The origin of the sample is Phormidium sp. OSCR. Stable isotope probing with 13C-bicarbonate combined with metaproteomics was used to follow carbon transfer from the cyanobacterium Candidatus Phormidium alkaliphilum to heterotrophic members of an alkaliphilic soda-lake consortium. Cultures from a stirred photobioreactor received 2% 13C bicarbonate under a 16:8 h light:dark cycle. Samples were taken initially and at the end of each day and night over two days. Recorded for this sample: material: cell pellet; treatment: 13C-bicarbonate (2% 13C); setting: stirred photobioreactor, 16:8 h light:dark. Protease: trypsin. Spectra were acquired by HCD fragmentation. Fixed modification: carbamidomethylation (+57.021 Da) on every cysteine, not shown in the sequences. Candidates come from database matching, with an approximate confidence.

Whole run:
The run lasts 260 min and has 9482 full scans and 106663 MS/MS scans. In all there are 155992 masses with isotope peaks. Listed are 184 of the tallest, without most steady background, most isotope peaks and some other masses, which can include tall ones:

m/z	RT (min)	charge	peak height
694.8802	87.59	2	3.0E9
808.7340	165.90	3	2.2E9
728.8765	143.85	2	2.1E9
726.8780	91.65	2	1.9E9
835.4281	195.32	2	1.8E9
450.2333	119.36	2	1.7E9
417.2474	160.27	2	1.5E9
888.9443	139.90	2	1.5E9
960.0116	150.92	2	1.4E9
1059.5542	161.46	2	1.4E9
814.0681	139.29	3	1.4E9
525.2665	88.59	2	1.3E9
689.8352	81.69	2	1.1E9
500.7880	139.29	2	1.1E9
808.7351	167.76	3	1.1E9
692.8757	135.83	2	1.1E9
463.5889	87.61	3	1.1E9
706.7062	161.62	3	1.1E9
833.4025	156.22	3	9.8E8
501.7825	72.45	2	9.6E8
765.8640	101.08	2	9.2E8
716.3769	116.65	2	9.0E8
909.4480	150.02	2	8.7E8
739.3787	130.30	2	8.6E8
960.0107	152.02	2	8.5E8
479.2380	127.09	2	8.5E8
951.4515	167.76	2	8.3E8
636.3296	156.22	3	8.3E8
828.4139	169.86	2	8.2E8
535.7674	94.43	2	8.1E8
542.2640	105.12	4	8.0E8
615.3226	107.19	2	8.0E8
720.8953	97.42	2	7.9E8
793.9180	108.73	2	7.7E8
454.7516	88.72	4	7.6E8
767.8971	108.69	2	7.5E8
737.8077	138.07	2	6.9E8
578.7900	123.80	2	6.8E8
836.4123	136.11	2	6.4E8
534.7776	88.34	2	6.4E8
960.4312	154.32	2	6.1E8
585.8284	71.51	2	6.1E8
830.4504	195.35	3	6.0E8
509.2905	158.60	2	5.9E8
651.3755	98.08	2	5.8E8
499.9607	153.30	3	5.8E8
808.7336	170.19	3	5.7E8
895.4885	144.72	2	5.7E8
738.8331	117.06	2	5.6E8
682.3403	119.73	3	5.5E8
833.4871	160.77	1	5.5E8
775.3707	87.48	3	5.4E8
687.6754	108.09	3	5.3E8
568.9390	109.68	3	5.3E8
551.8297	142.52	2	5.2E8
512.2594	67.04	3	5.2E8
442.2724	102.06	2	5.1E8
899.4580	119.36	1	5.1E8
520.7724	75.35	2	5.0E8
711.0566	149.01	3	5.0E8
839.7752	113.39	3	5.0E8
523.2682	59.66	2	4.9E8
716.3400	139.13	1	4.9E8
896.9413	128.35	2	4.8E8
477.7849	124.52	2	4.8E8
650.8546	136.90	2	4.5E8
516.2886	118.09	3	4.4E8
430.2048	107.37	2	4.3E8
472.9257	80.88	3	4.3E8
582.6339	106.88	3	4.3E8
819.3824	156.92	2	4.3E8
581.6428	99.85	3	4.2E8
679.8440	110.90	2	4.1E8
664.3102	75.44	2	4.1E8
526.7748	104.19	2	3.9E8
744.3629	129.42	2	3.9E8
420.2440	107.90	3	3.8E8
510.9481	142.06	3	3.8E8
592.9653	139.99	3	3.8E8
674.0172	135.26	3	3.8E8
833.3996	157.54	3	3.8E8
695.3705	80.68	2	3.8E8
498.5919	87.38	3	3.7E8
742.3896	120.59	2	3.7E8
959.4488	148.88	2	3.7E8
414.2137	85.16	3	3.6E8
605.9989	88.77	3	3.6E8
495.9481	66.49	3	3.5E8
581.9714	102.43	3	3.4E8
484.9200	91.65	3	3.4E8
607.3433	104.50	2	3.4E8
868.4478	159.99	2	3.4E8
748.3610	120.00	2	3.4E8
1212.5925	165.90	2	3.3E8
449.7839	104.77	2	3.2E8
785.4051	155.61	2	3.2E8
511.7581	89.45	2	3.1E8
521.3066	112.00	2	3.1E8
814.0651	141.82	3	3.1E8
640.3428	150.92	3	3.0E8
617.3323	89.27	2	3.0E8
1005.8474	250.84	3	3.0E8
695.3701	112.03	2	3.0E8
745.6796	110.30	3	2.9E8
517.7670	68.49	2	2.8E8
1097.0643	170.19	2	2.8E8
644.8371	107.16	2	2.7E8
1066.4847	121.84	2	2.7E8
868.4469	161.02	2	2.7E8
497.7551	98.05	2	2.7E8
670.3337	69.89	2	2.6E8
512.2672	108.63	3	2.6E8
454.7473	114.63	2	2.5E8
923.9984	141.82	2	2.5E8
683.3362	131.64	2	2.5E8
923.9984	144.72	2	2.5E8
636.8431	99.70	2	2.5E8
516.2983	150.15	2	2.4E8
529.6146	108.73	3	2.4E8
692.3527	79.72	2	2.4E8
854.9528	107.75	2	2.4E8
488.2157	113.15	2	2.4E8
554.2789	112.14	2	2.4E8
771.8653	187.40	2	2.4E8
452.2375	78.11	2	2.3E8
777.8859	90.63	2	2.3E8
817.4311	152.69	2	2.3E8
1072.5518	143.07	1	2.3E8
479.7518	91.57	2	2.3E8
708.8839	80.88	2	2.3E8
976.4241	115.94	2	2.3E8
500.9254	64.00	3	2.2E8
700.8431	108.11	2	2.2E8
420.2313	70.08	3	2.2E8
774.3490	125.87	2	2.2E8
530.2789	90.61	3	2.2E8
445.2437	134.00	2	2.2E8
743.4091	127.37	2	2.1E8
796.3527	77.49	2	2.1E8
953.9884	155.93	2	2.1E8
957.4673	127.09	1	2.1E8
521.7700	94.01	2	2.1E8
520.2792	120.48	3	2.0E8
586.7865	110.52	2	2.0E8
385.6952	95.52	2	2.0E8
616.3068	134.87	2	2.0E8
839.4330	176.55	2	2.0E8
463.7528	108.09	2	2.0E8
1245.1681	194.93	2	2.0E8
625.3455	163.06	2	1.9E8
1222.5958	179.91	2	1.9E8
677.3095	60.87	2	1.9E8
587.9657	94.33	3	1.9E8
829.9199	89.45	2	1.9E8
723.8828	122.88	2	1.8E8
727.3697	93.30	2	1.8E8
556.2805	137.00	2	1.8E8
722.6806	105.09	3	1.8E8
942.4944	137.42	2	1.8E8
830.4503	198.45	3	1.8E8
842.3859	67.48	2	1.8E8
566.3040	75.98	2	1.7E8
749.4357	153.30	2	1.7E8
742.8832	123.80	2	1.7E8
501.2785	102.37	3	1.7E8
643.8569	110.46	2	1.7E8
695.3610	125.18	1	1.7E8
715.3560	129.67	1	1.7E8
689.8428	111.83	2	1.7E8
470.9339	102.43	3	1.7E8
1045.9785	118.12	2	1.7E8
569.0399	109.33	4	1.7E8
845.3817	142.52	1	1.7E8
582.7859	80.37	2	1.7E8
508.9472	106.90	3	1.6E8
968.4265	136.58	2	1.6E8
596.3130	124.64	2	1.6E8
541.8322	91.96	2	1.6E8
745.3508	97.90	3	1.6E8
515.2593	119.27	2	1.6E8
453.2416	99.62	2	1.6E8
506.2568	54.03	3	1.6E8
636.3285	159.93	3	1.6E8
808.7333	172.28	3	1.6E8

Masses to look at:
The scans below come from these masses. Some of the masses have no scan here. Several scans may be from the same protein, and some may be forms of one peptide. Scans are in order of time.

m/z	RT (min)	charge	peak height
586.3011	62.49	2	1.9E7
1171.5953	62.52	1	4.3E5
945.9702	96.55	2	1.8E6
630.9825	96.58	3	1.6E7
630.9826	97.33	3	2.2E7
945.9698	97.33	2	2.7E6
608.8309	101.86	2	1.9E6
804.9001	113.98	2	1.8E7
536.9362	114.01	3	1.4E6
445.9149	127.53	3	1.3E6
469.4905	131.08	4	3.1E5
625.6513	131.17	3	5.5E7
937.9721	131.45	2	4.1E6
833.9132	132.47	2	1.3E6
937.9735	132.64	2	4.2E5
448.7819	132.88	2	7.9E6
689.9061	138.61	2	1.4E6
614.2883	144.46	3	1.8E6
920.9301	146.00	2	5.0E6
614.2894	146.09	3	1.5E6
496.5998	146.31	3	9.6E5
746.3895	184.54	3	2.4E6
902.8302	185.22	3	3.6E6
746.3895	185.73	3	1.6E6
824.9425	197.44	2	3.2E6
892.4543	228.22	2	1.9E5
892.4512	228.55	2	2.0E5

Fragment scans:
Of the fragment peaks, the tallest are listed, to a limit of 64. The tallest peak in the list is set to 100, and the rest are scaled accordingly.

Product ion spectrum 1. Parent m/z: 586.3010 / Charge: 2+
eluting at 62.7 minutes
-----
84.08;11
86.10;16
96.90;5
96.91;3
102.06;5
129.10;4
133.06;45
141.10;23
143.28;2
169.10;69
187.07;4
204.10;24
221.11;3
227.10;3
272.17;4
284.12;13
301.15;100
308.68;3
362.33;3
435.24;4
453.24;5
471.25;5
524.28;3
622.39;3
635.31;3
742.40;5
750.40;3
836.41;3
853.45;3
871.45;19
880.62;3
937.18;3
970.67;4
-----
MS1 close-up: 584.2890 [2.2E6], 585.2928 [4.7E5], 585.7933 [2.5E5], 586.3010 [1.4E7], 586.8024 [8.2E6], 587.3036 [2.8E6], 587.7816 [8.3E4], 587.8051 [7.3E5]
Peptide candidates: {"EGGKVASIEPAN": 0.99}
Identified fragments: {"Imm-K-NH3": 84.08, "Imm-L/I": 86.10, "a1": 102.06, "y1": 133.06, "int PA-CO": 141.10, "int PA": 169.10, "b2": 187.07, "y2": 204.10, "int EP": 227.10, "y3-NH3": 284.12, "y3": 301.15, "b5-H2O": 453.24, "b5": 471.25, "b6-H2O": 524.28, "b8": 742.40, "b9-H2O": 853.45, "b9": 871.45}

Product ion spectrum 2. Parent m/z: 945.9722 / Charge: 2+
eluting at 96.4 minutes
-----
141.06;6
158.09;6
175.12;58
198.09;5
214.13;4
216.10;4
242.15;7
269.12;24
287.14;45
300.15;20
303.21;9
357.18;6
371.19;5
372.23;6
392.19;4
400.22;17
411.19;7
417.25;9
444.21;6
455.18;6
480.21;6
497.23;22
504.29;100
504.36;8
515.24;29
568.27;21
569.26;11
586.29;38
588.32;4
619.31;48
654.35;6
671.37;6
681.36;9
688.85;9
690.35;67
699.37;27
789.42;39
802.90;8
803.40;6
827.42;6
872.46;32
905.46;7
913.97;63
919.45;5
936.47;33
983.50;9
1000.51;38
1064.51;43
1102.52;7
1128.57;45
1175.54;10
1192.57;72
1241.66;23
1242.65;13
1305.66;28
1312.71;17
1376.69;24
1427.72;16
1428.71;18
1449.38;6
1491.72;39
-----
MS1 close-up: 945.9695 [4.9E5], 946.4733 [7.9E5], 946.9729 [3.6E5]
Peptide candidates: {"ASQLDALQQM[+15.9949]VADSNKR": 0.99}
Identified fragments: {"b2-H2O": 141.06, "y1-NH3": 158.09, "y1": 175.12, "int SQ-H2O": 198.09, "int SQ": 216.10, "int QL": 242.15, "b3-H2O": 269.12, "b3": 287.14, "int LDA": 300.15, "y2": 303.21, "int QLD": 357.18, "a4": 372.23, "b4": 400.22, "y3": 417.25, "int SQLD": 444.21, "b5-H2O": 497.23, "y4": 504.29, "b5": 515.24, "b6-H2O": 568.27, "b6": 586.29, "y5": 619.31, "b7-H2O": 681.36, "y12++": 688.85, "y6": 690.35, "b7": 699.37, "y7": 789.42, "y14++": 802.90, "b8": 827.42, "y8-CH4SO": 872.46, "parent-CH4SO++": 913.97, "y9-CH4SO": 1000.51, "y9": 1064.51, "b10": 1102.52, "y10-CH4SO": 1128.57, "y10-NH3": 1175.54, "y10": 1192.57, "y11-CH4SO": 1241.66, "y11": 1305.66, "y12": 1376.69, "y13-CH4SO": 1427.72, "y13-CH4SO M+1": 1428.71, "y13": 1491.72}

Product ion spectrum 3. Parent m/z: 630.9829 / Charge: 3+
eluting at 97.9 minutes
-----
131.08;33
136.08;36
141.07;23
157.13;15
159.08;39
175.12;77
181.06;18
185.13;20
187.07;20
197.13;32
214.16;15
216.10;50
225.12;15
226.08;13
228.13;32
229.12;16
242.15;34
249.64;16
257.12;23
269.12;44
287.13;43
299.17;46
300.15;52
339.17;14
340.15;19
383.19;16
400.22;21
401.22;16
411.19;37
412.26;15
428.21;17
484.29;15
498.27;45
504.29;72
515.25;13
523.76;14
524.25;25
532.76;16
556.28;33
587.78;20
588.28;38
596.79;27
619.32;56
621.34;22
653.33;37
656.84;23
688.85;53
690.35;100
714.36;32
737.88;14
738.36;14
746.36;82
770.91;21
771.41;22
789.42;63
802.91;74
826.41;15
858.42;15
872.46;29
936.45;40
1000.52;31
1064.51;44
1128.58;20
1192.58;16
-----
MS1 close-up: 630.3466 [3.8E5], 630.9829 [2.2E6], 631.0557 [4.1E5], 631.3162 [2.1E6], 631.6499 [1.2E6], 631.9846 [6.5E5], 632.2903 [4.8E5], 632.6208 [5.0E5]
Same neutral mass as scan 2, in a different charge state, but 2 min later. Shared peaks include scan 2's y4, y5, y6, y7, y9, y10, y12++ and y14++.
Peptide candidates: {"ASQLDALQQM[+15.9949]VADSNKR": 0.99}
Identified fragments: {"a2": 131.08, "b2-H2O": 141.07, "int AL-CO": 157.13, "b2": 159.08, "y1": 175.12, "int AL": 185.13, "int DA": 187.07, "int QL-CO": 214.16, "int SQ": 216.10, "int LD": 229.12, "int QL": 242.15, "int QQ": 257.12, "b3-H2O": 269.12, "b3": 287.13, "b4-NH3": 383.19, "b4": 400.22, "int QLDA": 428.21, "y4": 504.29, "b5": 515.25, "y9-H2O++": 523.76, "y9-NH3++": 524.25, "y9++": 532.76, "y10-H2O++": 587.78, "y10-NH3++": 588.28, "y10++": 596.79, "y5": 619.32, "y11-CH4SO++": 621.34, "y11++": 653.33, "y12++": 688.85, "y6": 690.35, "y13-CH4SO++": 714.36, "y13++": 746.36, "y14-CH4SO++": 770.91, "y7-H2O": 771.41, "y7": 789.42, "y14++": 802.91, "y15-NH3++": 858.42, "y8-CH4SO": 872.46, "y8": 936.45, "y9-CH4SO": 1000.52, "y9": 1064.51, "y10-CH4SO": 1128.58, "y10": 1192.58}

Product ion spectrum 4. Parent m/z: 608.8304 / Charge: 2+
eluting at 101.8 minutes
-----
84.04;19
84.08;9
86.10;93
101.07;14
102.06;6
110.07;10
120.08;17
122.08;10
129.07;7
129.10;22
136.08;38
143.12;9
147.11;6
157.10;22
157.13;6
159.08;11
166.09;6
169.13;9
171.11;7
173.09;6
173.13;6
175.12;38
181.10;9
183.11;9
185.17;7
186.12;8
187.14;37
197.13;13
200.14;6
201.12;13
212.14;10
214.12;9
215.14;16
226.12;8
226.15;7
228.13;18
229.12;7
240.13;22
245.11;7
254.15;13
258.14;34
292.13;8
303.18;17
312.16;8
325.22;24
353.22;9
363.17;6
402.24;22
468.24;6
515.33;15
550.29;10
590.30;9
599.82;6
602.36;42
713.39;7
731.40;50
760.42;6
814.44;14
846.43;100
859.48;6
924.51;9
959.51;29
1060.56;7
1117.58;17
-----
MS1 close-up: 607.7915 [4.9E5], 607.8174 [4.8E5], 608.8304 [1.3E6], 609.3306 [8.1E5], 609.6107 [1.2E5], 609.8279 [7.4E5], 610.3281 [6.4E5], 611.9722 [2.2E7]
Peptide candidates: {"VGTLDESLVQR": 0.99}
Identified fragments: {"Imm-E-H2O": 84.04, "Imm-L/I": 86.10, "Imm-Q": 101.07, "Imm-E": 102.06, "a2": 129.10, "b2": 157.10, "int GT": 159.08, "int SL-CO": 173.13, "y1": 175.12, "int SL-H2O": 183.11, "int TL-CO": 187.14, "int TL-H2O": 197.13, "int VQ-CO": 200.14, "int SL": 201.12, "int TL": 215.14, "int VQ": 228.13, "int LD": 229.12, "b3-H2O": 240.13, "b3": 258.14, "y2": 303.18, "b4-H2O": 353.22, "y3": 402.24, "b5-H2O": 468.24, "y4": 515.33, "y10-H2O++": 550.29, "parent-H2O++": 599.82, "y5": 602.36, "y6-H2O": 713.39, "y6": 731.40, "y7": 846.43, "y8": 959.51, "y9": 1060.56, "y10": 1117.58}

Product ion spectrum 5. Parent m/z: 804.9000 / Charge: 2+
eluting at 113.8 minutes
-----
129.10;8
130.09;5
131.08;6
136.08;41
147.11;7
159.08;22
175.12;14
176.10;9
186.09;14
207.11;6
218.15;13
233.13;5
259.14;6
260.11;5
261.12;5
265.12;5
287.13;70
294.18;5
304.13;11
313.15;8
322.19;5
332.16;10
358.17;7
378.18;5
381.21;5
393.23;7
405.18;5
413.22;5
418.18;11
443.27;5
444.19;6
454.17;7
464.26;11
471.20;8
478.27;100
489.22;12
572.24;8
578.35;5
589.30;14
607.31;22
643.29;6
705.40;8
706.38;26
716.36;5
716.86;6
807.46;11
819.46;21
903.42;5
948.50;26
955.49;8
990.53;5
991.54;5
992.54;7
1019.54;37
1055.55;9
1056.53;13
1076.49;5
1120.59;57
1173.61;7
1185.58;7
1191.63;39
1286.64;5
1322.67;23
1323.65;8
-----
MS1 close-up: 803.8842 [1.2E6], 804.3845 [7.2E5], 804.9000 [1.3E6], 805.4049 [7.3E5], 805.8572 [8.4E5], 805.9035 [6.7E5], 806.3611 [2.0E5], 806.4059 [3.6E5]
Peptide candidates: {"TGQMATAEIVEPYAK": 0.99}
Identified fragments: {"y1-H2O": 129.10, "y1-NH3": 130.09, "a2": 131.08, "Imm-Y": 136.08, "y1": 147.11, "b2": 159.08, "int GQ": 186.09, "y2": 218.15, "int PY-CO": 233.13, "a3": 259.14, "int QM": 260.11, "int PY": 261.12, "b3": 287.13, "int MAT": 304.13, "int PYA": 332.16, "y3": 381.21, "b4": 418.18, "b5-H2O": 471.20, "y4": 478.27, "b5": 489.22, "b6-H2O": 572.24, "y5-H2O": 589.30, "y5": 607.31, "y6": 706.38, "y13-H2O++": 716.86, "y7": 819.46, "b9": 903.42, "y8": 948.50, "y9": 1019.54, "y10": 1120.59, "y11-H2O": 1173.61, "y11": 1191.63, "y12": 1322.67}

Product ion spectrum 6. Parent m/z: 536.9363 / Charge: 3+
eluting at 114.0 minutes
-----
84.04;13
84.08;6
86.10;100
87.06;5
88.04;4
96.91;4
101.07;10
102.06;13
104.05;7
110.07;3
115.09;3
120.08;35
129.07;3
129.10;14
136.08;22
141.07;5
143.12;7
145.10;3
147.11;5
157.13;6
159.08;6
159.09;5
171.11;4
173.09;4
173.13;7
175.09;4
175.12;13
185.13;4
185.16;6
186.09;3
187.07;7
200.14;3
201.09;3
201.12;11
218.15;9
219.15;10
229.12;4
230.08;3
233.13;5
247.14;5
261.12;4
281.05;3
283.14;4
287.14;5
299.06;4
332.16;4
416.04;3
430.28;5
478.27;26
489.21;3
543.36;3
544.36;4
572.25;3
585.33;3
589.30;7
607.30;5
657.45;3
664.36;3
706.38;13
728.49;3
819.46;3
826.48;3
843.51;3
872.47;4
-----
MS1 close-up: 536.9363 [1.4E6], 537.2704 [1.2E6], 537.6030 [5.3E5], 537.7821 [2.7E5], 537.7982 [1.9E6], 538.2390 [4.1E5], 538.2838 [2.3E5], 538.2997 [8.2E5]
Same neutral mass as scan 5, at another charge and at about the same time. Shared peaks include that scan's b3, b5, y1, y2, y4, y5, y6 and y7.
Peptide candidates: {"TGQMATAEIVEPYAK": 0.99}
Identified fragments: {"Imm-E-H2O": 84.04, "Imm-K-NH3": 84.08, "Imm-L/I": 86.10, "Imm-Q": 101.07, "Imm-E": 102.06, "Imm-M": 104.05, "y1-H2O": 129.10, "Imm-Y": 136.08, "b2-H2O": 141.07, "int AT-CO": 145.10, "y1": 147.11, "b2": 159.08, "int AT": 173.09, "int GQ": 186.09, "y2-H2O": 200.14, "int AE": 201.09, "y2-NH3": 201.12, "y2": 218.15, "int VE": 229.12, "int PY-CO": 233.13, "int PY": 261.12, "b3": 287.14, "int PYA": 332.16, "y4": 478.27, "b5": 489.21, "b6-H2O": 572.25, "y5-H2O": 589.30, "y5": 607.30, "y6": 706.38, "y7": 819.46}

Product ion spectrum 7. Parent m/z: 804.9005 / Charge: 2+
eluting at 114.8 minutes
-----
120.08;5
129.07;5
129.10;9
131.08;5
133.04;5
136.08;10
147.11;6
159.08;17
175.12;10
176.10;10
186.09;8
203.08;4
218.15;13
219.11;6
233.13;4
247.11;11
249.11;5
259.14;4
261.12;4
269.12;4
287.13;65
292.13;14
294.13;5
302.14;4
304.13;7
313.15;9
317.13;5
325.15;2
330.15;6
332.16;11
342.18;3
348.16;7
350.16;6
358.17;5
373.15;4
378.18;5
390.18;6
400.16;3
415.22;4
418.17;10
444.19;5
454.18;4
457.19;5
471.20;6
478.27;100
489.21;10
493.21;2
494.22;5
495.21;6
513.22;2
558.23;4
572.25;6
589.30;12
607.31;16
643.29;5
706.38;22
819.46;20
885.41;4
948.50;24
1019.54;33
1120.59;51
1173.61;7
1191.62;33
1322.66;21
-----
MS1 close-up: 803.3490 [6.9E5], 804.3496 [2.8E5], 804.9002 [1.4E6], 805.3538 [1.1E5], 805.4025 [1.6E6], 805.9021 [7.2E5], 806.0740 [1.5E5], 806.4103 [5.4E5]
Same neutral mass as scan 6, in a different charge state. The peaks in common include that scan's b3, b5, y1, y2, y4, y5, y6 and y7.
Peptide candidates: {"TGQMATAEIVEPYAK": 0.99}
Identified fragments: {"y1-H2O": 129.10, "a2": 131.08, "Imm-Y": 136.08, "y1": 147.11, "b2": 159.08, "int GQ": 186.09, "int MA": 203.08, "y2": 218.15, "int PY-CO": 233.13, "a3": 259.14, "int PY": 261.12, "b3-H2O": 269.12, "b3": 287.13, "int MAT": 304.13, "int GQM": 317.13, "int PYA": 332.16, "a4": 390.18, "b4-H2O": 400.16, "int TAEI": 415.22, "b4": 418.17, "b5-H2O": 471.20, "y4": 478.27, "b5": 489.21, "b6-H2O": 572.25, "y5-H2O": 589.30, "y5": 607.31, "b7-H2O": 643.29, "y6": 706.38, "y7": 819.46, "b9-H2O": 885.41, "y8": 948.50, "y9": 1019.54, "y10": 1120.59, "y11-H2O": 1173.61, "y11": 1191.62, "y12": 1322.66}

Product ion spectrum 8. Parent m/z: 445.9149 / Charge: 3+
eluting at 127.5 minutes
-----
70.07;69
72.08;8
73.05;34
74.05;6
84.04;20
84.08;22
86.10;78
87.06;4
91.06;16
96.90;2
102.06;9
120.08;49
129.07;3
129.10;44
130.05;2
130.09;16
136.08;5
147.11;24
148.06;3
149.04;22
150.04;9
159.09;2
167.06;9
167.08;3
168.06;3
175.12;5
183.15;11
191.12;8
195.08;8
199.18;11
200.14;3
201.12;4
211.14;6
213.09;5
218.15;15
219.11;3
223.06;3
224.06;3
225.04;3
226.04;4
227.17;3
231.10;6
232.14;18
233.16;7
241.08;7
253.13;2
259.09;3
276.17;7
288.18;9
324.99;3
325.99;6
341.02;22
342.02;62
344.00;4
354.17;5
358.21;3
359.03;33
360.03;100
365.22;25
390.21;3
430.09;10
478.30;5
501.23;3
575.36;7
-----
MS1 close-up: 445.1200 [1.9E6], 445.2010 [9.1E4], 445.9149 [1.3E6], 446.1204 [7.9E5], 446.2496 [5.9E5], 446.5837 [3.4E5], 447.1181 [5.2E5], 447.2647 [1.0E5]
Peptide candidates: {"EELFKNPIFAK": 0.99}
Identified fragments: {"Imm-P": 70.07, "Imm-E-H2O": 84.04, "Imm-K-NH3": 84.08, "Imm-L/I": 86.10, "Imm-N": 87.06, "a1": 102.06, "Imm-F": 120.08, "y1-H2O": 129.10, "y1-NH3": 130.09, "y1": 147.11, "y2-H2O": 200.14, "y2-NH3": 201.12, "y2": 218.15, "a2": 231.10, "b2-H2O": 241.08, "b2": 259.09, "y5++": 288.18, "b3-H2O": 354.17, "int PIF": 358.21, "y3": 365.22, "int FKN": 390.21, "y4": 478.30, "b4-H2O": 501.23, "y5": 575.36}

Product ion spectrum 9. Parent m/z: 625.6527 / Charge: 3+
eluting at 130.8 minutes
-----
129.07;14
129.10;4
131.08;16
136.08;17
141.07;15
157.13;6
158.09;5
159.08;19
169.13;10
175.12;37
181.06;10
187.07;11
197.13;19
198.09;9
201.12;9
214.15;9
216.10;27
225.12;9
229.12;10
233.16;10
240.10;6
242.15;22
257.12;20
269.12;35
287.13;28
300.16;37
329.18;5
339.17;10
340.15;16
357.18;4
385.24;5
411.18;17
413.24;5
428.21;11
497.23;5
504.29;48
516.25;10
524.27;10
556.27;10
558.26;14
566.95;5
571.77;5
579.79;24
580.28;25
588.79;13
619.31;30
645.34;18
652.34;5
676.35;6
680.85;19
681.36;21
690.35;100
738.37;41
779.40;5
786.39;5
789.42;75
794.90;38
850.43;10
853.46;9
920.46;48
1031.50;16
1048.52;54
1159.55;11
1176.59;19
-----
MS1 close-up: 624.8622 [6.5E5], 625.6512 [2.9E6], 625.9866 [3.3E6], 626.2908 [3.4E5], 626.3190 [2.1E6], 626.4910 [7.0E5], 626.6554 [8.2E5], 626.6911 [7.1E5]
Compared with scan 3, this peptide measures about 15.99 Da lighter. Recurring here: that scan's b2, b3, y1, y4, y5, y6 and y7. Shifted by that mass, divided by the ion's charge: that scan's y8 to 920.46, y9 to 1048.52, y10++ to 588.79, y11++ to 645.34, y12++ to 680.85.
Peptide candidates: {"ASQLDALQQMVADSNKR": 0.99}
Identified fragments: {"a2": 131.08, "b2-H2O": 141.07, "y1-NH3": 158.09, "b2": 159.08, "y1": 175.12, "int DA": 187.07, "int SQ-H2O": 198.09, "int LD-CO": 201.12, "int QL-CO": 214.15, "int SQ": 216.10, "int LD": 229.12, "int QL": 242.15, "int QQ": 257.12, "b3-H2O": 269.12, "b3": 287.13, "int LDA": 300.16, "int SQL": 329.18, "int QLD": 357.18, "int LDAL": 413.24, "int QLDA": 428.21, "b5-H2O": 497.23, "y4": 504.29, "y9-NH3++": 516.25, "y10-H2O++": 579.79, "y10-NH3++": 580.28, "y10++": 588.79, "y5": 619.31, "y11++": 645.34, "y12++": 680.85, "b7-H2O": 681.36, "y6": 690.35, "y13++": 738.37, "y7": 789.42, "y14++": 794.90, "y15-NH3++": 850.43, "y8": 920.46, "y9-NH3": 1031.50, "y9": 1048.52, "y10-NH3": 1159.55}

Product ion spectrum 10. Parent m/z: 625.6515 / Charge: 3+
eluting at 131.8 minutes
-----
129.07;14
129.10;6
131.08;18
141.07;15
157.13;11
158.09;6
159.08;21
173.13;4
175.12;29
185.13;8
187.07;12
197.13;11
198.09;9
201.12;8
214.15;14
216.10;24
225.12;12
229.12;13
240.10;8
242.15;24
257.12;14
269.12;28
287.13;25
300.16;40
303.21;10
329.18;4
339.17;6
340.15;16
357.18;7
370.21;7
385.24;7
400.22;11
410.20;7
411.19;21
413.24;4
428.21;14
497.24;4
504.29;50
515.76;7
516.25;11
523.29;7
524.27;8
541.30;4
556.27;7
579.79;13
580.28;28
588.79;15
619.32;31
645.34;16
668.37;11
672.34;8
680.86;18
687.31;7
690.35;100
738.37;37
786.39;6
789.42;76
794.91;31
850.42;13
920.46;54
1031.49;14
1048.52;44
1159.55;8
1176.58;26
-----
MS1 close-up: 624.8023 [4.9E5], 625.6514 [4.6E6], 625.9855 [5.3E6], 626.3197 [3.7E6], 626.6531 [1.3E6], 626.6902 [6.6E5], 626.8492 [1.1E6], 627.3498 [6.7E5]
Same precursor as scan 9. Shared peaks include that scan's y7, y8, y9, y10++, y11++, y12++, y13++ and y14++.
Peptide candidates: {"ASQLDALQQMVADSNKR": 0.99}
Identified fragments: {"a2": 131.08, "b2-H2O": 141.07, "int AL-CO": 157.13, "y1-NH3": 158.09, "b2": 159.08, "y1": 175.12, "int AL": 185.13, "int DA": 187.07, "int SQ-H2O": 198.09, "int LD-CO": 201.12, "int QL-CO": 214.15, "int SQ": 216.10, "int LD": 229.12, "int QL": 242.15, "int QQ": 257.12, "b3-H2O": 269.12, "b3": 287.13, "int LDA": 300.16, "y2": 303.21, "int SQL": 329.18, "int QLD": 357.18, "int LQQ": 370.21, "b4": 400.22, "int LDAL": 413.24, "int QLDA": 428.21, "b5-H2O": 497.24, "y4": 504.29, "y9-H2O++": 515.76, "y9-NH3++": 516.25, "y10-H2O++": 579.79, "y10-NH3++": 580.28, "y10++": 588.79, "y5": 619.32, "y11++": 645.34, "y6-H2O": 672.34, "y12++": 680.86, "y6": 690.35, "y13++": 738.37, "y14-NH3++": 786.39, "y7": 789.42, "y14++": 794.91, "y15-NH3++": 850.42, "y8": 920.46, "y9-NH3": 1031.49, "y9": 1048.52, "y10-NH3": 1159.55, "y10": 1176.58}

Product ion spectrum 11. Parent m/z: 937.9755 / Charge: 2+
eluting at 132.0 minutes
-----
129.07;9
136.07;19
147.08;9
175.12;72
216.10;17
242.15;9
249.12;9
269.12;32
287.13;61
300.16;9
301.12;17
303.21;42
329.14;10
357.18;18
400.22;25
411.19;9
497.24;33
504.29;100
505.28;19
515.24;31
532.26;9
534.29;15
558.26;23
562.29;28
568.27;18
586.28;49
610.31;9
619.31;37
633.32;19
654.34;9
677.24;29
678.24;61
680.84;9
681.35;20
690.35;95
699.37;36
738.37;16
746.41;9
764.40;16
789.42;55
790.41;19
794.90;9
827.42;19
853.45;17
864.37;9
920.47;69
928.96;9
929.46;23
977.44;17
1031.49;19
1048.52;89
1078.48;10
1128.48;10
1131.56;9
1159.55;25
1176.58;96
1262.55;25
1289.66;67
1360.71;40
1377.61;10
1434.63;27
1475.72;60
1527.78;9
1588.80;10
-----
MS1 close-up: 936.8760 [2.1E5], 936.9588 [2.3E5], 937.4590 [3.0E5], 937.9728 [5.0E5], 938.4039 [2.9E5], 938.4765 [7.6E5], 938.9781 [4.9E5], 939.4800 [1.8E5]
The same neutral mass as scan 9, in a different charge state. Recurring here: that scan's y5, y6, y7, y8, y9, y12++, y13++ and y14++.
Peptide candidates: {"ASQLDALQQMVADSNKR": 0.99}
Identified fragments: {"y1": 175.12, "int SQ": 216.10, "int QL": 242.15, "b3-H2O": 269.12, "b3": 287.13, "int LDA": 300.16, "y2": 303.21, "int QLD": 357.18, "b4": 400.22, "b5-H2O": 497.24, "y4": 504.29, "b5": 515.24, "b6-H2O": 568.27, "b6": 586.28, "y5": 619.31, "y12++": 680.84, "b7-H2O": 681.35, "y6": 690.35, "b7": 699.37, "y13++": 738.37, "y7": 789.42, "y14++": 794.90, "b8": 827.42, "y8": 920.47, "parent-H2O++": 928.96, "parent-NH3++": 929.46, "y9-NH3": 1031.49, "y9": 1048.52, "y10-NH3": 1159.55, "y10": 1176.58, "y11": 1289.66, "y12": 1360.71, "y13": 1475.72, "y14": 1588.80}

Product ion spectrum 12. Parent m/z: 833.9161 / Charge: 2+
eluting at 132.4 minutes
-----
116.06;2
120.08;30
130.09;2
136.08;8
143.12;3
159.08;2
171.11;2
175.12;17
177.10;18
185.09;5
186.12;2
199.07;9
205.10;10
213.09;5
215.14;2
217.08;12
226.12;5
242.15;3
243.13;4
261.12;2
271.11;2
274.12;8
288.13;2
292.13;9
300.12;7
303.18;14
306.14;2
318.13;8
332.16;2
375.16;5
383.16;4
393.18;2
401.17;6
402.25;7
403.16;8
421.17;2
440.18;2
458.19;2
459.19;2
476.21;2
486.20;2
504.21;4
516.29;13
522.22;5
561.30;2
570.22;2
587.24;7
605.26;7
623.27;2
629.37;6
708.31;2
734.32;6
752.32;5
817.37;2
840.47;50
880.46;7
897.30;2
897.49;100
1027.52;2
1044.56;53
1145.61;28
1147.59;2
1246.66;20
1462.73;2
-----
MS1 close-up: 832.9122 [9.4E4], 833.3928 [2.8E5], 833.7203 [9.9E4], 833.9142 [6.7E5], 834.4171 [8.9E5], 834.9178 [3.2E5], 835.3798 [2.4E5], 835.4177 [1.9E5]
Peptide candidates: {"GFSETTFGPNLNVQR": 0.99}
Identified fragments: {"Imm-F": 120.08, "y1": 175.12, "a2": 177.10, "int SE-H2O": 199.07, "b2": 205.10, "int SE": 217.08, "b3-H2O": 274.12, "int TFG-H2O": 288.13, "b3": 292.13, "int SET-H2O": 300.12, "y2": 303.18, "int TFG": 306.14, "int SET": 318.13, "a4": 393.18, "y3": 402.25, "b4-H2O": 403.16, "b4": 421.17, "b5-H2O": 504.21, "y4": 516.29, "b5": 522.22, "b6-H2O": 605.26, "b6": 623.27, "y5": 629.37, "b7-H2O": 752.32, "y7": 840.47, "y8-NH3": 880.46, "y8": 897.49, "y9-NH3": 1027.52, "y9": 1044.56, "y10": 1145.61, "y11": 1246.66, "y13": 1462.73}

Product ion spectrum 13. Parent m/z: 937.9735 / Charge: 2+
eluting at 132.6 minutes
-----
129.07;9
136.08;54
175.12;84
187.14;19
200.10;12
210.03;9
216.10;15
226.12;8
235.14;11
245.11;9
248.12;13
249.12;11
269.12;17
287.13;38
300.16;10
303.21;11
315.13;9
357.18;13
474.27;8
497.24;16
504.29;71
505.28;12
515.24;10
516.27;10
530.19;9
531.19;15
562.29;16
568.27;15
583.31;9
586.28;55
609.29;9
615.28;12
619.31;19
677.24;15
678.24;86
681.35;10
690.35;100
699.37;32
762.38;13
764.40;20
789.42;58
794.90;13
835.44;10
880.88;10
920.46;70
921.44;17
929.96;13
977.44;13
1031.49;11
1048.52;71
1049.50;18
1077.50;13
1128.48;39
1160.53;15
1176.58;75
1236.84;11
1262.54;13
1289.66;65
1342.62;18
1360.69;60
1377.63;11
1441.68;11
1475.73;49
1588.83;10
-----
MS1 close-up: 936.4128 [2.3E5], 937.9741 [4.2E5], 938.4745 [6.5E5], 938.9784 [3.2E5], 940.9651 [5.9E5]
Same neutral mass as scan 10, at another charge. The peaks in common include scan 10's y4, y5, y6, y7, y8, y9, y10 and y14++.
Peptide candidates: {"ASQLDALQQMVADSNKR": 0.99}
Identified fragments: {"y1": 175.12, "int SQ": 216.10, "b3-H2O": 269.12, "b3": 287.13, "int LDA": 300.16, "y2": 303.21, "int QLD": 357.18, "b5-H2O": 497.24, "y4": 504.29, "b5": 515.24, "b6-H2O": 568.27, "b6": 586.28, "y5": 619.31, "b7-H2O": 681.35, "y6": 690.35, "b7": 699.37, "y7": 789.42, "y14++": 794.90, "y8": 920.46, "y9-NH3": 1031.49, "y9": 1048.52, "y10": 1176.58, "y11": 1289.66, "y12": 1360.69, "y13": 1475.73}

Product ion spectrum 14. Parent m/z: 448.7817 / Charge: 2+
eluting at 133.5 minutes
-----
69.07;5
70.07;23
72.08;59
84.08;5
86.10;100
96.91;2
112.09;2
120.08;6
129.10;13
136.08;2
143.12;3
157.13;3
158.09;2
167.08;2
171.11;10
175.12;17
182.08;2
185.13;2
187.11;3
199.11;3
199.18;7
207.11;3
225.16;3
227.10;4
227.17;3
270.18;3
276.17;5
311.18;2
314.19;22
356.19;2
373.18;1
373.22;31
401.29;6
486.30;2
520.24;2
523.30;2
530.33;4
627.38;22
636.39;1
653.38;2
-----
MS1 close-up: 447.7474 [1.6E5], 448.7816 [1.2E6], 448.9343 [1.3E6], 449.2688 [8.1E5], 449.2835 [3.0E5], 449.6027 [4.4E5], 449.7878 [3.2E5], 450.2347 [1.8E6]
Peptide candidates: {"LGVPEILR": 0.95}
Identified fragments: {"Imm-P": 70.07, "Imm-V": 72.08, "Imm-L/I": 86.10, "Imm-R-NH3": 112.09, "a2": 143.12, "y1-NH3": 158.09, "b2": 171.11, "y1": 175.12, "int PE-CO": 199.11, "int IL-CO": 199.18, "int PE": 227.10, "int IL": 227.17, "b3": 270.18, "y5++": 314.19, "y3": 401.29, "y4": 530.33, "y5": 627.38}

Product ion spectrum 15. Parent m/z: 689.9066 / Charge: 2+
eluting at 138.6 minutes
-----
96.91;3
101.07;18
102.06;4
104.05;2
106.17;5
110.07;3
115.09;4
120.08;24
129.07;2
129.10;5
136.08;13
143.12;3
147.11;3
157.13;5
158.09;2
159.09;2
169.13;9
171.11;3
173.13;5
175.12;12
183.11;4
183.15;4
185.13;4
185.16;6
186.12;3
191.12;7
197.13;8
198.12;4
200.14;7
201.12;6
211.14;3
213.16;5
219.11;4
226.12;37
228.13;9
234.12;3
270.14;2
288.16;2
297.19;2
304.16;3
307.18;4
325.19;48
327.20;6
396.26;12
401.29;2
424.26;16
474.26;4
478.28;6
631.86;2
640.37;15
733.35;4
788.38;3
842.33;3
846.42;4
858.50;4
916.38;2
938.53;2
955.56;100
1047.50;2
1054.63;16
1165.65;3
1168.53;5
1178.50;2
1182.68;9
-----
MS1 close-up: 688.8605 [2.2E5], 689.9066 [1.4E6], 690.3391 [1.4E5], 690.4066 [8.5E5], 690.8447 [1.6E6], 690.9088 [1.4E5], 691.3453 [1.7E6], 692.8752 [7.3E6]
Peptide candidates: {"VPQVPTQVEILR": 0.99}
Identified fragments: {"Imm-Q": 101.07, "Imm-E": 102.06, "y1-NH3": 158.09, "a2": 169.13, "y1": 175.12, "b2": 197.13, "int PQ-CO": 198.12, "int QV-CO": 200.14, "int PQ": 226.12, "int QV": 228.13, "a3": 297.19, "b3-H2O": 307.18, "b3": 325.19, "a4": 396.26, "y3": 401.29, "b4": 424.26, "y8++": 478.28, "y11-NH3++": 631.86, "y11++": 640.37, "y7": 858.50, "y8-NH3": 938.53, "y8": 955.56, "y9": 1054.63, "y10-NH3": 1165.65, "y10": 1182.68}

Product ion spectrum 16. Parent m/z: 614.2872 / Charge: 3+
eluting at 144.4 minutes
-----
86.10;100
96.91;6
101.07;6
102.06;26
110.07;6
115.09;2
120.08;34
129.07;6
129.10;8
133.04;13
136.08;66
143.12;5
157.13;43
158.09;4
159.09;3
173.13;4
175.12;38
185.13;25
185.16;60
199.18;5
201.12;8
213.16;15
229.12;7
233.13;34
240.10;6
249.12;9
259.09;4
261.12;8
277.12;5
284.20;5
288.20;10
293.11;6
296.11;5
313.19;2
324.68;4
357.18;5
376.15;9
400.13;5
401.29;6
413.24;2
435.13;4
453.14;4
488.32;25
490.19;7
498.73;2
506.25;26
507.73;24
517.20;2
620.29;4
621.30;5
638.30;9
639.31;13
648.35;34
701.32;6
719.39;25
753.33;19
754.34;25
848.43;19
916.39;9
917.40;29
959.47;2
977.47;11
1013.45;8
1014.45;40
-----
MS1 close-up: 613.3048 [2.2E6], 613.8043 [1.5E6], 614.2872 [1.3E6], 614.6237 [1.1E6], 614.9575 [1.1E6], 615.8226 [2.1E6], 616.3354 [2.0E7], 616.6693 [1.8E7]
Peptide candidates: {"AIVEQCYEEACSLIR": 0.90}
Identified fragments: {"Imm-L/I": 86.10, "Imm-Q": 101.07, "Imm-E": 102.06, "Imm-C(cam)": 133.04, "Imm-Y": 136.08, "a2": 157.13, "y1-NH3": 158.09, "int SL-CO": 173.13, "y1": 175.12, "b2": 185.13, "int IV-CO": 185.16, "int SL": 201.12, "int IV": 213.16, "int VE": 229.12, "int EE": 259.09, "b3": 284.20, "y2": 288.20, "int YE": 293.11, "y5++": 324.68, "int VEQ": 357.18, "y3": 401.29, "b4": 413.24, "int CYE-H2O": 435.13, "int CYE": 453.14, "y4": 488.32, "int VEQC": 517.20, "y5": 648.35, "b6": 701.32, "y6": 719.39, "y7": 848.43, "y8-H2O": 959.47, "y8": 977.47}

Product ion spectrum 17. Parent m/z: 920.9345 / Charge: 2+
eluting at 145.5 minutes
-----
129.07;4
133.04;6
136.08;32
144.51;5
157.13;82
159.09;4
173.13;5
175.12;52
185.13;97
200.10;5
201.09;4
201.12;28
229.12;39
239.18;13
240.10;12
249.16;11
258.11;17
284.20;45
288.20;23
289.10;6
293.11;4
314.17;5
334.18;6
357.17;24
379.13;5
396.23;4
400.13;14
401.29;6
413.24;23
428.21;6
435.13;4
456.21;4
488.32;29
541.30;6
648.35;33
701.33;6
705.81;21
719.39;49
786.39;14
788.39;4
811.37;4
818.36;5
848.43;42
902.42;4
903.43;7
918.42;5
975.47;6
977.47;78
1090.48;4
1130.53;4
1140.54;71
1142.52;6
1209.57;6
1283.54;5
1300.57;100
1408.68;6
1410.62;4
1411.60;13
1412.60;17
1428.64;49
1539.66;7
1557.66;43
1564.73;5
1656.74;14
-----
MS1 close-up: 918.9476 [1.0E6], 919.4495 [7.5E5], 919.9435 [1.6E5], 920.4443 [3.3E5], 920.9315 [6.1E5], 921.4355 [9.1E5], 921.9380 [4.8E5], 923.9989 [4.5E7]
Same neutral mass as scan 16, in a different charge state. Recurring here: scan 16's y1, y2, y3, y4, y5, y6, y7 and y8.
Peptide candidates: {"AIVEQCYEEACSLIR": 0.99}
Identified fragments: {"Imm-C(cam)": 133.04, "Imm-Y": 136.08, "a2": 157.13, "int SL-CO": 173.13, "y1": 175.12, "b2": 185.13, "int EA": 201.09, "int SL": 201.12, "int VE": 229.12, "int EQ-H2O": 240.10, "int EQ": 258.11, "b3": 284.20, "y2": 288.20, "int QC": 289.10, "int YE": 293.11, "int VEQ": 357.17, "y3": 401.29, "b4": 413.24, "y4": 488.32, "b5": 541.30, "y5": 648.35, "b6": 701.33, "y11-H2O++": 705.81, "y6": 719.39, "y7": 848.43, "y8": 977.47, "y9": 1140.54, "y10-NH3": 1283.54, "y10": 1300.57, "y11-H2O": 1410.62, "y11-NH3": 1411.60, "y11-NH3 M+1": 1412.60, "y11": 1428.64, "y12-H2O": 1539.66, "y12": 1557.66, "y13": 1656.74}

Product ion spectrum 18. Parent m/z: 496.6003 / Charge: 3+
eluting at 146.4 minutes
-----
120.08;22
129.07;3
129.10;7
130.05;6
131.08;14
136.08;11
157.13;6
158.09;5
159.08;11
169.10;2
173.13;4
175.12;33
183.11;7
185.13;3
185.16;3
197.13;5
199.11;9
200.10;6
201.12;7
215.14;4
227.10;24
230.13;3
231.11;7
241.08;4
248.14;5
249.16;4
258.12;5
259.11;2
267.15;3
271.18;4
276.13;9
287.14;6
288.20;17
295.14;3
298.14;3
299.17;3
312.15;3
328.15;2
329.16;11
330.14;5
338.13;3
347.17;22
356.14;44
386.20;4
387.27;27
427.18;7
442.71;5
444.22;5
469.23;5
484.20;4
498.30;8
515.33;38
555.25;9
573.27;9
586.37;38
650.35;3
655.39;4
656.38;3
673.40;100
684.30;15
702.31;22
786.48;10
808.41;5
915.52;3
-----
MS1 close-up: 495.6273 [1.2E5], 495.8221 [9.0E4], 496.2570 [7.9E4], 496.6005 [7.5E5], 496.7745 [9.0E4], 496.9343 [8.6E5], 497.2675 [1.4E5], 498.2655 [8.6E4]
Peptide candidates: {"QFAPEEISAQVLR": 0.99}
Identified fragments: {"Imm-F": 120.08, "int SA-CO": 131.08, "y1-NH3": 158.09, "int SA": 159.08, "int AP": 169.10, "int IS-CO": 173.13, "y1": 175.12, "int IS-H2O": 183.11, "int PE-CO": 199.11, "int AQ": 200.10, "int IS": 201.12, "int PE": 227.10, "a2": 248.14, "b2-H2O": 258.12, "b2-NH3": 259.11, "y2-NH3": 271.18, "b2": 276.13, "int SAQ": 287.14, "y2": 288.20, "int APE": 298.14, "int AQV": 299.17, "b3-H2O": 329.16, "b3-NH3": 330.14, "int PEE-H2O": 338.13, "b3": 347.17, "int PEE": 356.14, "int SAQV": 386.20, "y3": 387.27, "int APEE": 427.18, "b4": 444.22, "int PEEI": 469.23, "y4-NH3": 498.30, "y4": 515.33, "b5-H2O": 555.25, "b5": 573.27, "y5": 586.37, "y6-H2O": 655.39, "y6-NH3": 656.38, "y6": 673.40, "b6-H2O": 684.30, "b6": 702.31, "y7": 786.48, "y8": 915.52}

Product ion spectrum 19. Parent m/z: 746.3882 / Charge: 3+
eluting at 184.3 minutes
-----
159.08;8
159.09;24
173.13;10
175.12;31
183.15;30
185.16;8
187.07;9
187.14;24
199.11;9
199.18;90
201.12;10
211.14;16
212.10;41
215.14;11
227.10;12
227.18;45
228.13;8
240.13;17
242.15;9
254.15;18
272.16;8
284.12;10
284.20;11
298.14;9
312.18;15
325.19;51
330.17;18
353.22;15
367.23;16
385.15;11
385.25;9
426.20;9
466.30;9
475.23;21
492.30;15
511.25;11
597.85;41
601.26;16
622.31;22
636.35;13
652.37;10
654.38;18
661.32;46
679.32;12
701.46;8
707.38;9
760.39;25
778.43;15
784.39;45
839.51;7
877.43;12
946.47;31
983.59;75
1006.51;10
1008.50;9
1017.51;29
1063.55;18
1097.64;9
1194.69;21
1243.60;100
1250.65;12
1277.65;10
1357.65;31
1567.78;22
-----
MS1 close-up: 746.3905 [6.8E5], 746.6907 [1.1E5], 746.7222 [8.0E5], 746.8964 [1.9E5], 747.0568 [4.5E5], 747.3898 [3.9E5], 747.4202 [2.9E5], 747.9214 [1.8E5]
Peptide candidates: {"ILGTVGEPINPEAWVWYHR": 0.99}
Identified fragments: {"int GT": 159.08, "Imm-W": 159.09, "int TV-CO": 173.13, "y1": 175.12, "int PI-CO": 183.15, "int GE": 187.07, "int EP-CO": 199.11, "a2": 199.18, "int TV": 201.12, "int PI": 211.14, "int NP": 212.10, "int EP": 227.10, "b2": 227.18, "int IN": 228.13, "int LGT-H2O": 254.15, "int LGT": 272.16, "int GEP": 284.12, "b3": 284.20, "int PEA": 298.14, "y2": 312.18, "int PIN": 325.19, "b4-H2O": 367.23, "b4": 385.25, "b5-H2O": 466.30, "y9++": 622.31, "b7-H2O": 652.37, "y4": 661.32, "y10++": 679.32, "y5": 760.39, "y12++": 784.39, "y14++": 877.43, "y6": 946.47, "y7": 1017.51, "y9": 1243.60, "y10": 1357.65, "y12": 1567.78}

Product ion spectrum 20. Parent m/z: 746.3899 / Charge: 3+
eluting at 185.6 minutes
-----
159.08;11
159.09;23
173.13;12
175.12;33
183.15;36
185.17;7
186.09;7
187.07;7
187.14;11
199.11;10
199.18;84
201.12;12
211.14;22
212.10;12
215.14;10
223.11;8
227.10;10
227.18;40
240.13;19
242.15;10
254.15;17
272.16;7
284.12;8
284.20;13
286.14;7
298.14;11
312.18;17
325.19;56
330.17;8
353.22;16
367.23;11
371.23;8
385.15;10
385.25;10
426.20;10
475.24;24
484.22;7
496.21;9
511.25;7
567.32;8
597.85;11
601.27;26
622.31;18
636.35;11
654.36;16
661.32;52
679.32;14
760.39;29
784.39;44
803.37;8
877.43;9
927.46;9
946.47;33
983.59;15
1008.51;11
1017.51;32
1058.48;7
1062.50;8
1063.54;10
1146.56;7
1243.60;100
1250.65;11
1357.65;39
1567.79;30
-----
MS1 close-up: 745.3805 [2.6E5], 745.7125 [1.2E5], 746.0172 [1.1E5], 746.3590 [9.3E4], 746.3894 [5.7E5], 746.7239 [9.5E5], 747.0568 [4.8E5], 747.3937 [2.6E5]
Same precursor as scan 19. Shared peaks include scan 19's y7, y9, y9++, y10, y10++, y12, y12++ and y14++.
Peptide candidates: {"ILGTVGEPINPEAWVWYHR": 0.99}
Identified fragments: {"int GT": 159.08, "Imm-W": 159.09, "int TV-CO": 173.13, "y1": 175.12, "int PI-CO": 183.15, "int GE": 187.07, "int EP-CO": 199.11, "a2": 199.18, "int TV": 201.12, "int PI": 211.14, "int NP": 212.10, "int EP": 227.10, "b2": 227.18, "int LGT-H2O": 254.15, "int LGT": 272.16, "int GEP": 284.12, "b3": 284.20, "int VGE": 286.14, "int PEA": 298.14, "y2": 312.18, "int PIN": 325.19, "b4-H2O": 367.23, "int LGTV": 371.23, "b4": 385.25, "y3": 475.24, "int PEAW": 484.22, "y9++": 622.31, "y4": 661.32, "y10++": 679.32, "y5": 760.39, "y12++": 784.39, "y14++": 877.43, "y6": 946.47, "y7": 1017.51, "y8": 1146.56, "y9": 1243.60, "y10": 1357.65, "y12": 1567.79}

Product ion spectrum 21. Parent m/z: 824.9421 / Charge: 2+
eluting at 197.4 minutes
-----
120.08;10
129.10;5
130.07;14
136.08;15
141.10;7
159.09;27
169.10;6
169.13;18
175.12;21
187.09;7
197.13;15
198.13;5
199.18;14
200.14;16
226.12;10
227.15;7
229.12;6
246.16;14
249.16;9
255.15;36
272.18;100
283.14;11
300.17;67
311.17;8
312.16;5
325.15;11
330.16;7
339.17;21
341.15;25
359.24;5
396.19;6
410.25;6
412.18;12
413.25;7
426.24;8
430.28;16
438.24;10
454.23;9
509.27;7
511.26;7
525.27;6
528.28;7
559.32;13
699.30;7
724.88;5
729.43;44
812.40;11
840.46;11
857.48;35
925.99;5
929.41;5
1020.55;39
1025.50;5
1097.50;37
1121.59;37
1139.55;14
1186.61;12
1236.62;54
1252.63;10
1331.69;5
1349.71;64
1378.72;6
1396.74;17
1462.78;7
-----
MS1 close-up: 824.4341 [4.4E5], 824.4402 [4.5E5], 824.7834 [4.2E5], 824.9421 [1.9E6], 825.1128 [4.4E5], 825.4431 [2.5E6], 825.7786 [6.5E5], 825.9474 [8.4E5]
Peptide candidates: {"WLLDTYQGIEAIAR": 0.99}
Identified fragments: {"Imm-Y": 136.08, "Imm-W": 159.09, "y1": 175.12, "int LD": 229.12, "y2": 246.16, "a2": 272.18, "b2": 300.17, "int LDT-H2O": 312.16, "int LDT": 330.16, "y3": 359.24, "b3": 413.25, "y4": 430.28, "b4": 528.28, "y5": 559.32, "y7": 729.43, "y8-NH3": 840.46, "y8": 857.48, "y9": 1020.55, "y10": 1121.59, "y11": 1236.62, "y12-H2O": 1331.69, "y12": 1349.71, "y13": 1462.78}

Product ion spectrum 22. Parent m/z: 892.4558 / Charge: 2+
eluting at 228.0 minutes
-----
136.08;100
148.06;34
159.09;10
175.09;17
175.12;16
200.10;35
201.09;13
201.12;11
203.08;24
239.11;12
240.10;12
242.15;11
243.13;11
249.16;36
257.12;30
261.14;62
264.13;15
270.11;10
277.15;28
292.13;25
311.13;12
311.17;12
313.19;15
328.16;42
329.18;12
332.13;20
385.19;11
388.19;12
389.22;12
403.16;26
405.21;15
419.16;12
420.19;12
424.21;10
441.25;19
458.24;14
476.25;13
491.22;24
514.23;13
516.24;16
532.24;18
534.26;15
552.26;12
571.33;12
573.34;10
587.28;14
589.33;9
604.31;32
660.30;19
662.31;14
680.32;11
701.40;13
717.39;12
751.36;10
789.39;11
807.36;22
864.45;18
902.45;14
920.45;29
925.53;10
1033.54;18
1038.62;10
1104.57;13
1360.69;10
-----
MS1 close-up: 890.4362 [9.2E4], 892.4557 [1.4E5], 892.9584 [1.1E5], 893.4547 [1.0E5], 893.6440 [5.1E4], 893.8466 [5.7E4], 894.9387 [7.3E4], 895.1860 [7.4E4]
Peptide candidates: {"MAESLQFLLAQQYLE": 0.90}
Identified fragments: {"Imm-Y": 136.08, "y1": 148.06, "a2": 175.09, "int AQ": 200.10, "int AE": 201.09, "int SL": 201.12, "b2": 203.08, "int LQ": 242.15, "y2-H2O": 243.13, "int YL-CO": 249.16, "int QQ": 257.12, "y2": 261.14, "int QY-CO": 264.13, "int YL": 277.15, "int QY": 292.13, "int SLQ-H2O": 311.17, "int LAQ": 313.19, "int AQQ": 328.16, "int SLQ": 329.18, "b3": 332.13, "int LQF": 389.22, "int QYL": 405.21, "b4": 419.16, "int QQY": 420.19, "y3": 424.21, "int LAQQ": 441.25, "int SLQF": 476.25, "int AQQY": 491.22, "b5-H2O": 514.23, "b5": 532.24, "y4-H2O": 534.26, "y4": 552.26, "b6": 660.30, "y5-H2O": 662.31, "y5": 680.32, "y6": 751.36, "b7": 807.36, "y7": 864.45, "b8": 920.45, "b9": 1033.54, "b10": 1104.57, "b12": 1360.69}

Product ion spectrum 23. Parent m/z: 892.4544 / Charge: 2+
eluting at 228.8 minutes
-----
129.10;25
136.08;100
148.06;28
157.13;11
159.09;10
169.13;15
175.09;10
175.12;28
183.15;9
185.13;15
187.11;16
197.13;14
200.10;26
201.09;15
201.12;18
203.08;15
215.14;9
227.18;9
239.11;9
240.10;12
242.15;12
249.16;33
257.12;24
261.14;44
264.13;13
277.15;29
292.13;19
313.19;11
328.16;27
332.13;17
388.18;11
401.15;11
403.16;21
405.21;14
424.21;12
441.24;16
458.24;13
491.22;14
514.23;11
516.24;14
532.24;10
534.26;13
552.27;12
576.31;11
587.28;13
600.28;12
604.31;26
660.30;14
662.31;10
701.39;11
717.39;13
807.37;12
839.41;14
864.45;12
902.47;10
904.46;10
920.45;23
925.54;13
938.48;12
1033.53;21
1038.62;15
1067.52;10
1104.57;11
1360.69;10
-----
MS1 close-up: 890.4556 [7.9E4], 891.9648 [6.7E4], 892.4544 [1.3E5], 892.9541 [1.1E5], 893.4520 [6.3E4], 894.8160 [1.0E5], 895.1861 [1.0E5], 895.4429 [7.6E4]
Same precursor as scan 22. Recurring here: that scan's b8, b9, b10, b12, y1, y2, y4 and y7.
Peptide candidates: {"MAESLQFLLAQQYLE": 0.99}
Identified fragments: {"Imm-Y": 136.08, "y1": 148.06, "a2": 175.09, "b2": 203.08, "y2": 261.14, "int LAQ": 313.19, "int AQQ": 328.16, "b3": 332.13, "b4-H2O": 401.15, "int QYL": 405.21, "int LAQQ": 441.24, "int AQQY": 491.22, "b5-H2O": 514.23, "b5": 532.24, "y4-H2O": 534.26, "y4": 552.27, "b6": 660.30, "y5-H2O": 662.31, "b7": 807.37, "y7": 864.45, "b8": 920.45, "b9": 1033.53, "b10": 1104.57, "b12": 1360.69}

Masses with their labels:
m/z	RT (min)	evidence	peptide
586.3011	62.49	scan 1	EGGKVASIEPAN
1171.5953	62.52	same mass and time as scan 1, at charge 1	EGGKVASIEPAN
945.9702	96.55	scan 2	ASQLDALQQM[+15.9949]VADSNKR
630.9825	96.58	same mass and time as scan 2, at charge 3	ASQLDALQQM[+15.9949]VADSNKR
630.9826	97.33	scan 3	ASQLDALQQM[+15.9949]VADSNKR
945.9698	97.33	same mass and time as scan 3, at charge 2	ASQLDALQQM[+15.9949]VADSNKR
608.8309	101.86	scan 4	VGTLDESLVQR
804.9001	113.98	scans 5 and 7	TGQMATAEIVEPYAK
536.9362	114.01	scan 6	TGQMATAEIVEPYAK
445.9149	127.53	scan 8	EELFKNPIFAK
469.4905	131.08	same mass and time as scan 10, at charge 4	ASQLDALQQMVADSNKR
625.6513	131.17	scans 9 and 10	ASQLDALQQMVADSNKR
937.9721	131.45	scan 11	ASQLDALQQMVADSNKR
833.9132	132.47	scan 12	GFSETTFGPNLNVQR
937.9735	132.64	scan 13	ASQLDALQQMVADSNKR
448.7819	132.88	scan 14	LGVPEILR
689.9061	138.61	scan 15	VPQVPTQVEILR
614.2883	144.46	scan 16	AIVEQCYEEACSLIR
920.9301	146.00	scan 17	AIVEQCYEEACSLIR
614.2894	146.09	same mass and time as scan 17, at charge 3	AIVEQCYEEACSLIR
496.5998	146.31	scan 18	QFAPEEISAQVLR
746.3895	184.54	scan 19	ILGTVGEPINPEAWVWYHR
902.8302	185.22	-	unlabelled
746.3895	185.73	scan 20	ILGTVGEPINPEAWVWYHR
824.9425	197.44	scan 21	WLLDTYQGIEAIAR
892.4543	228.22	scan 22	MAESLQFLLAQQYLE
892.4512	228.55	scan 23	MAESLQFLLAQQYLE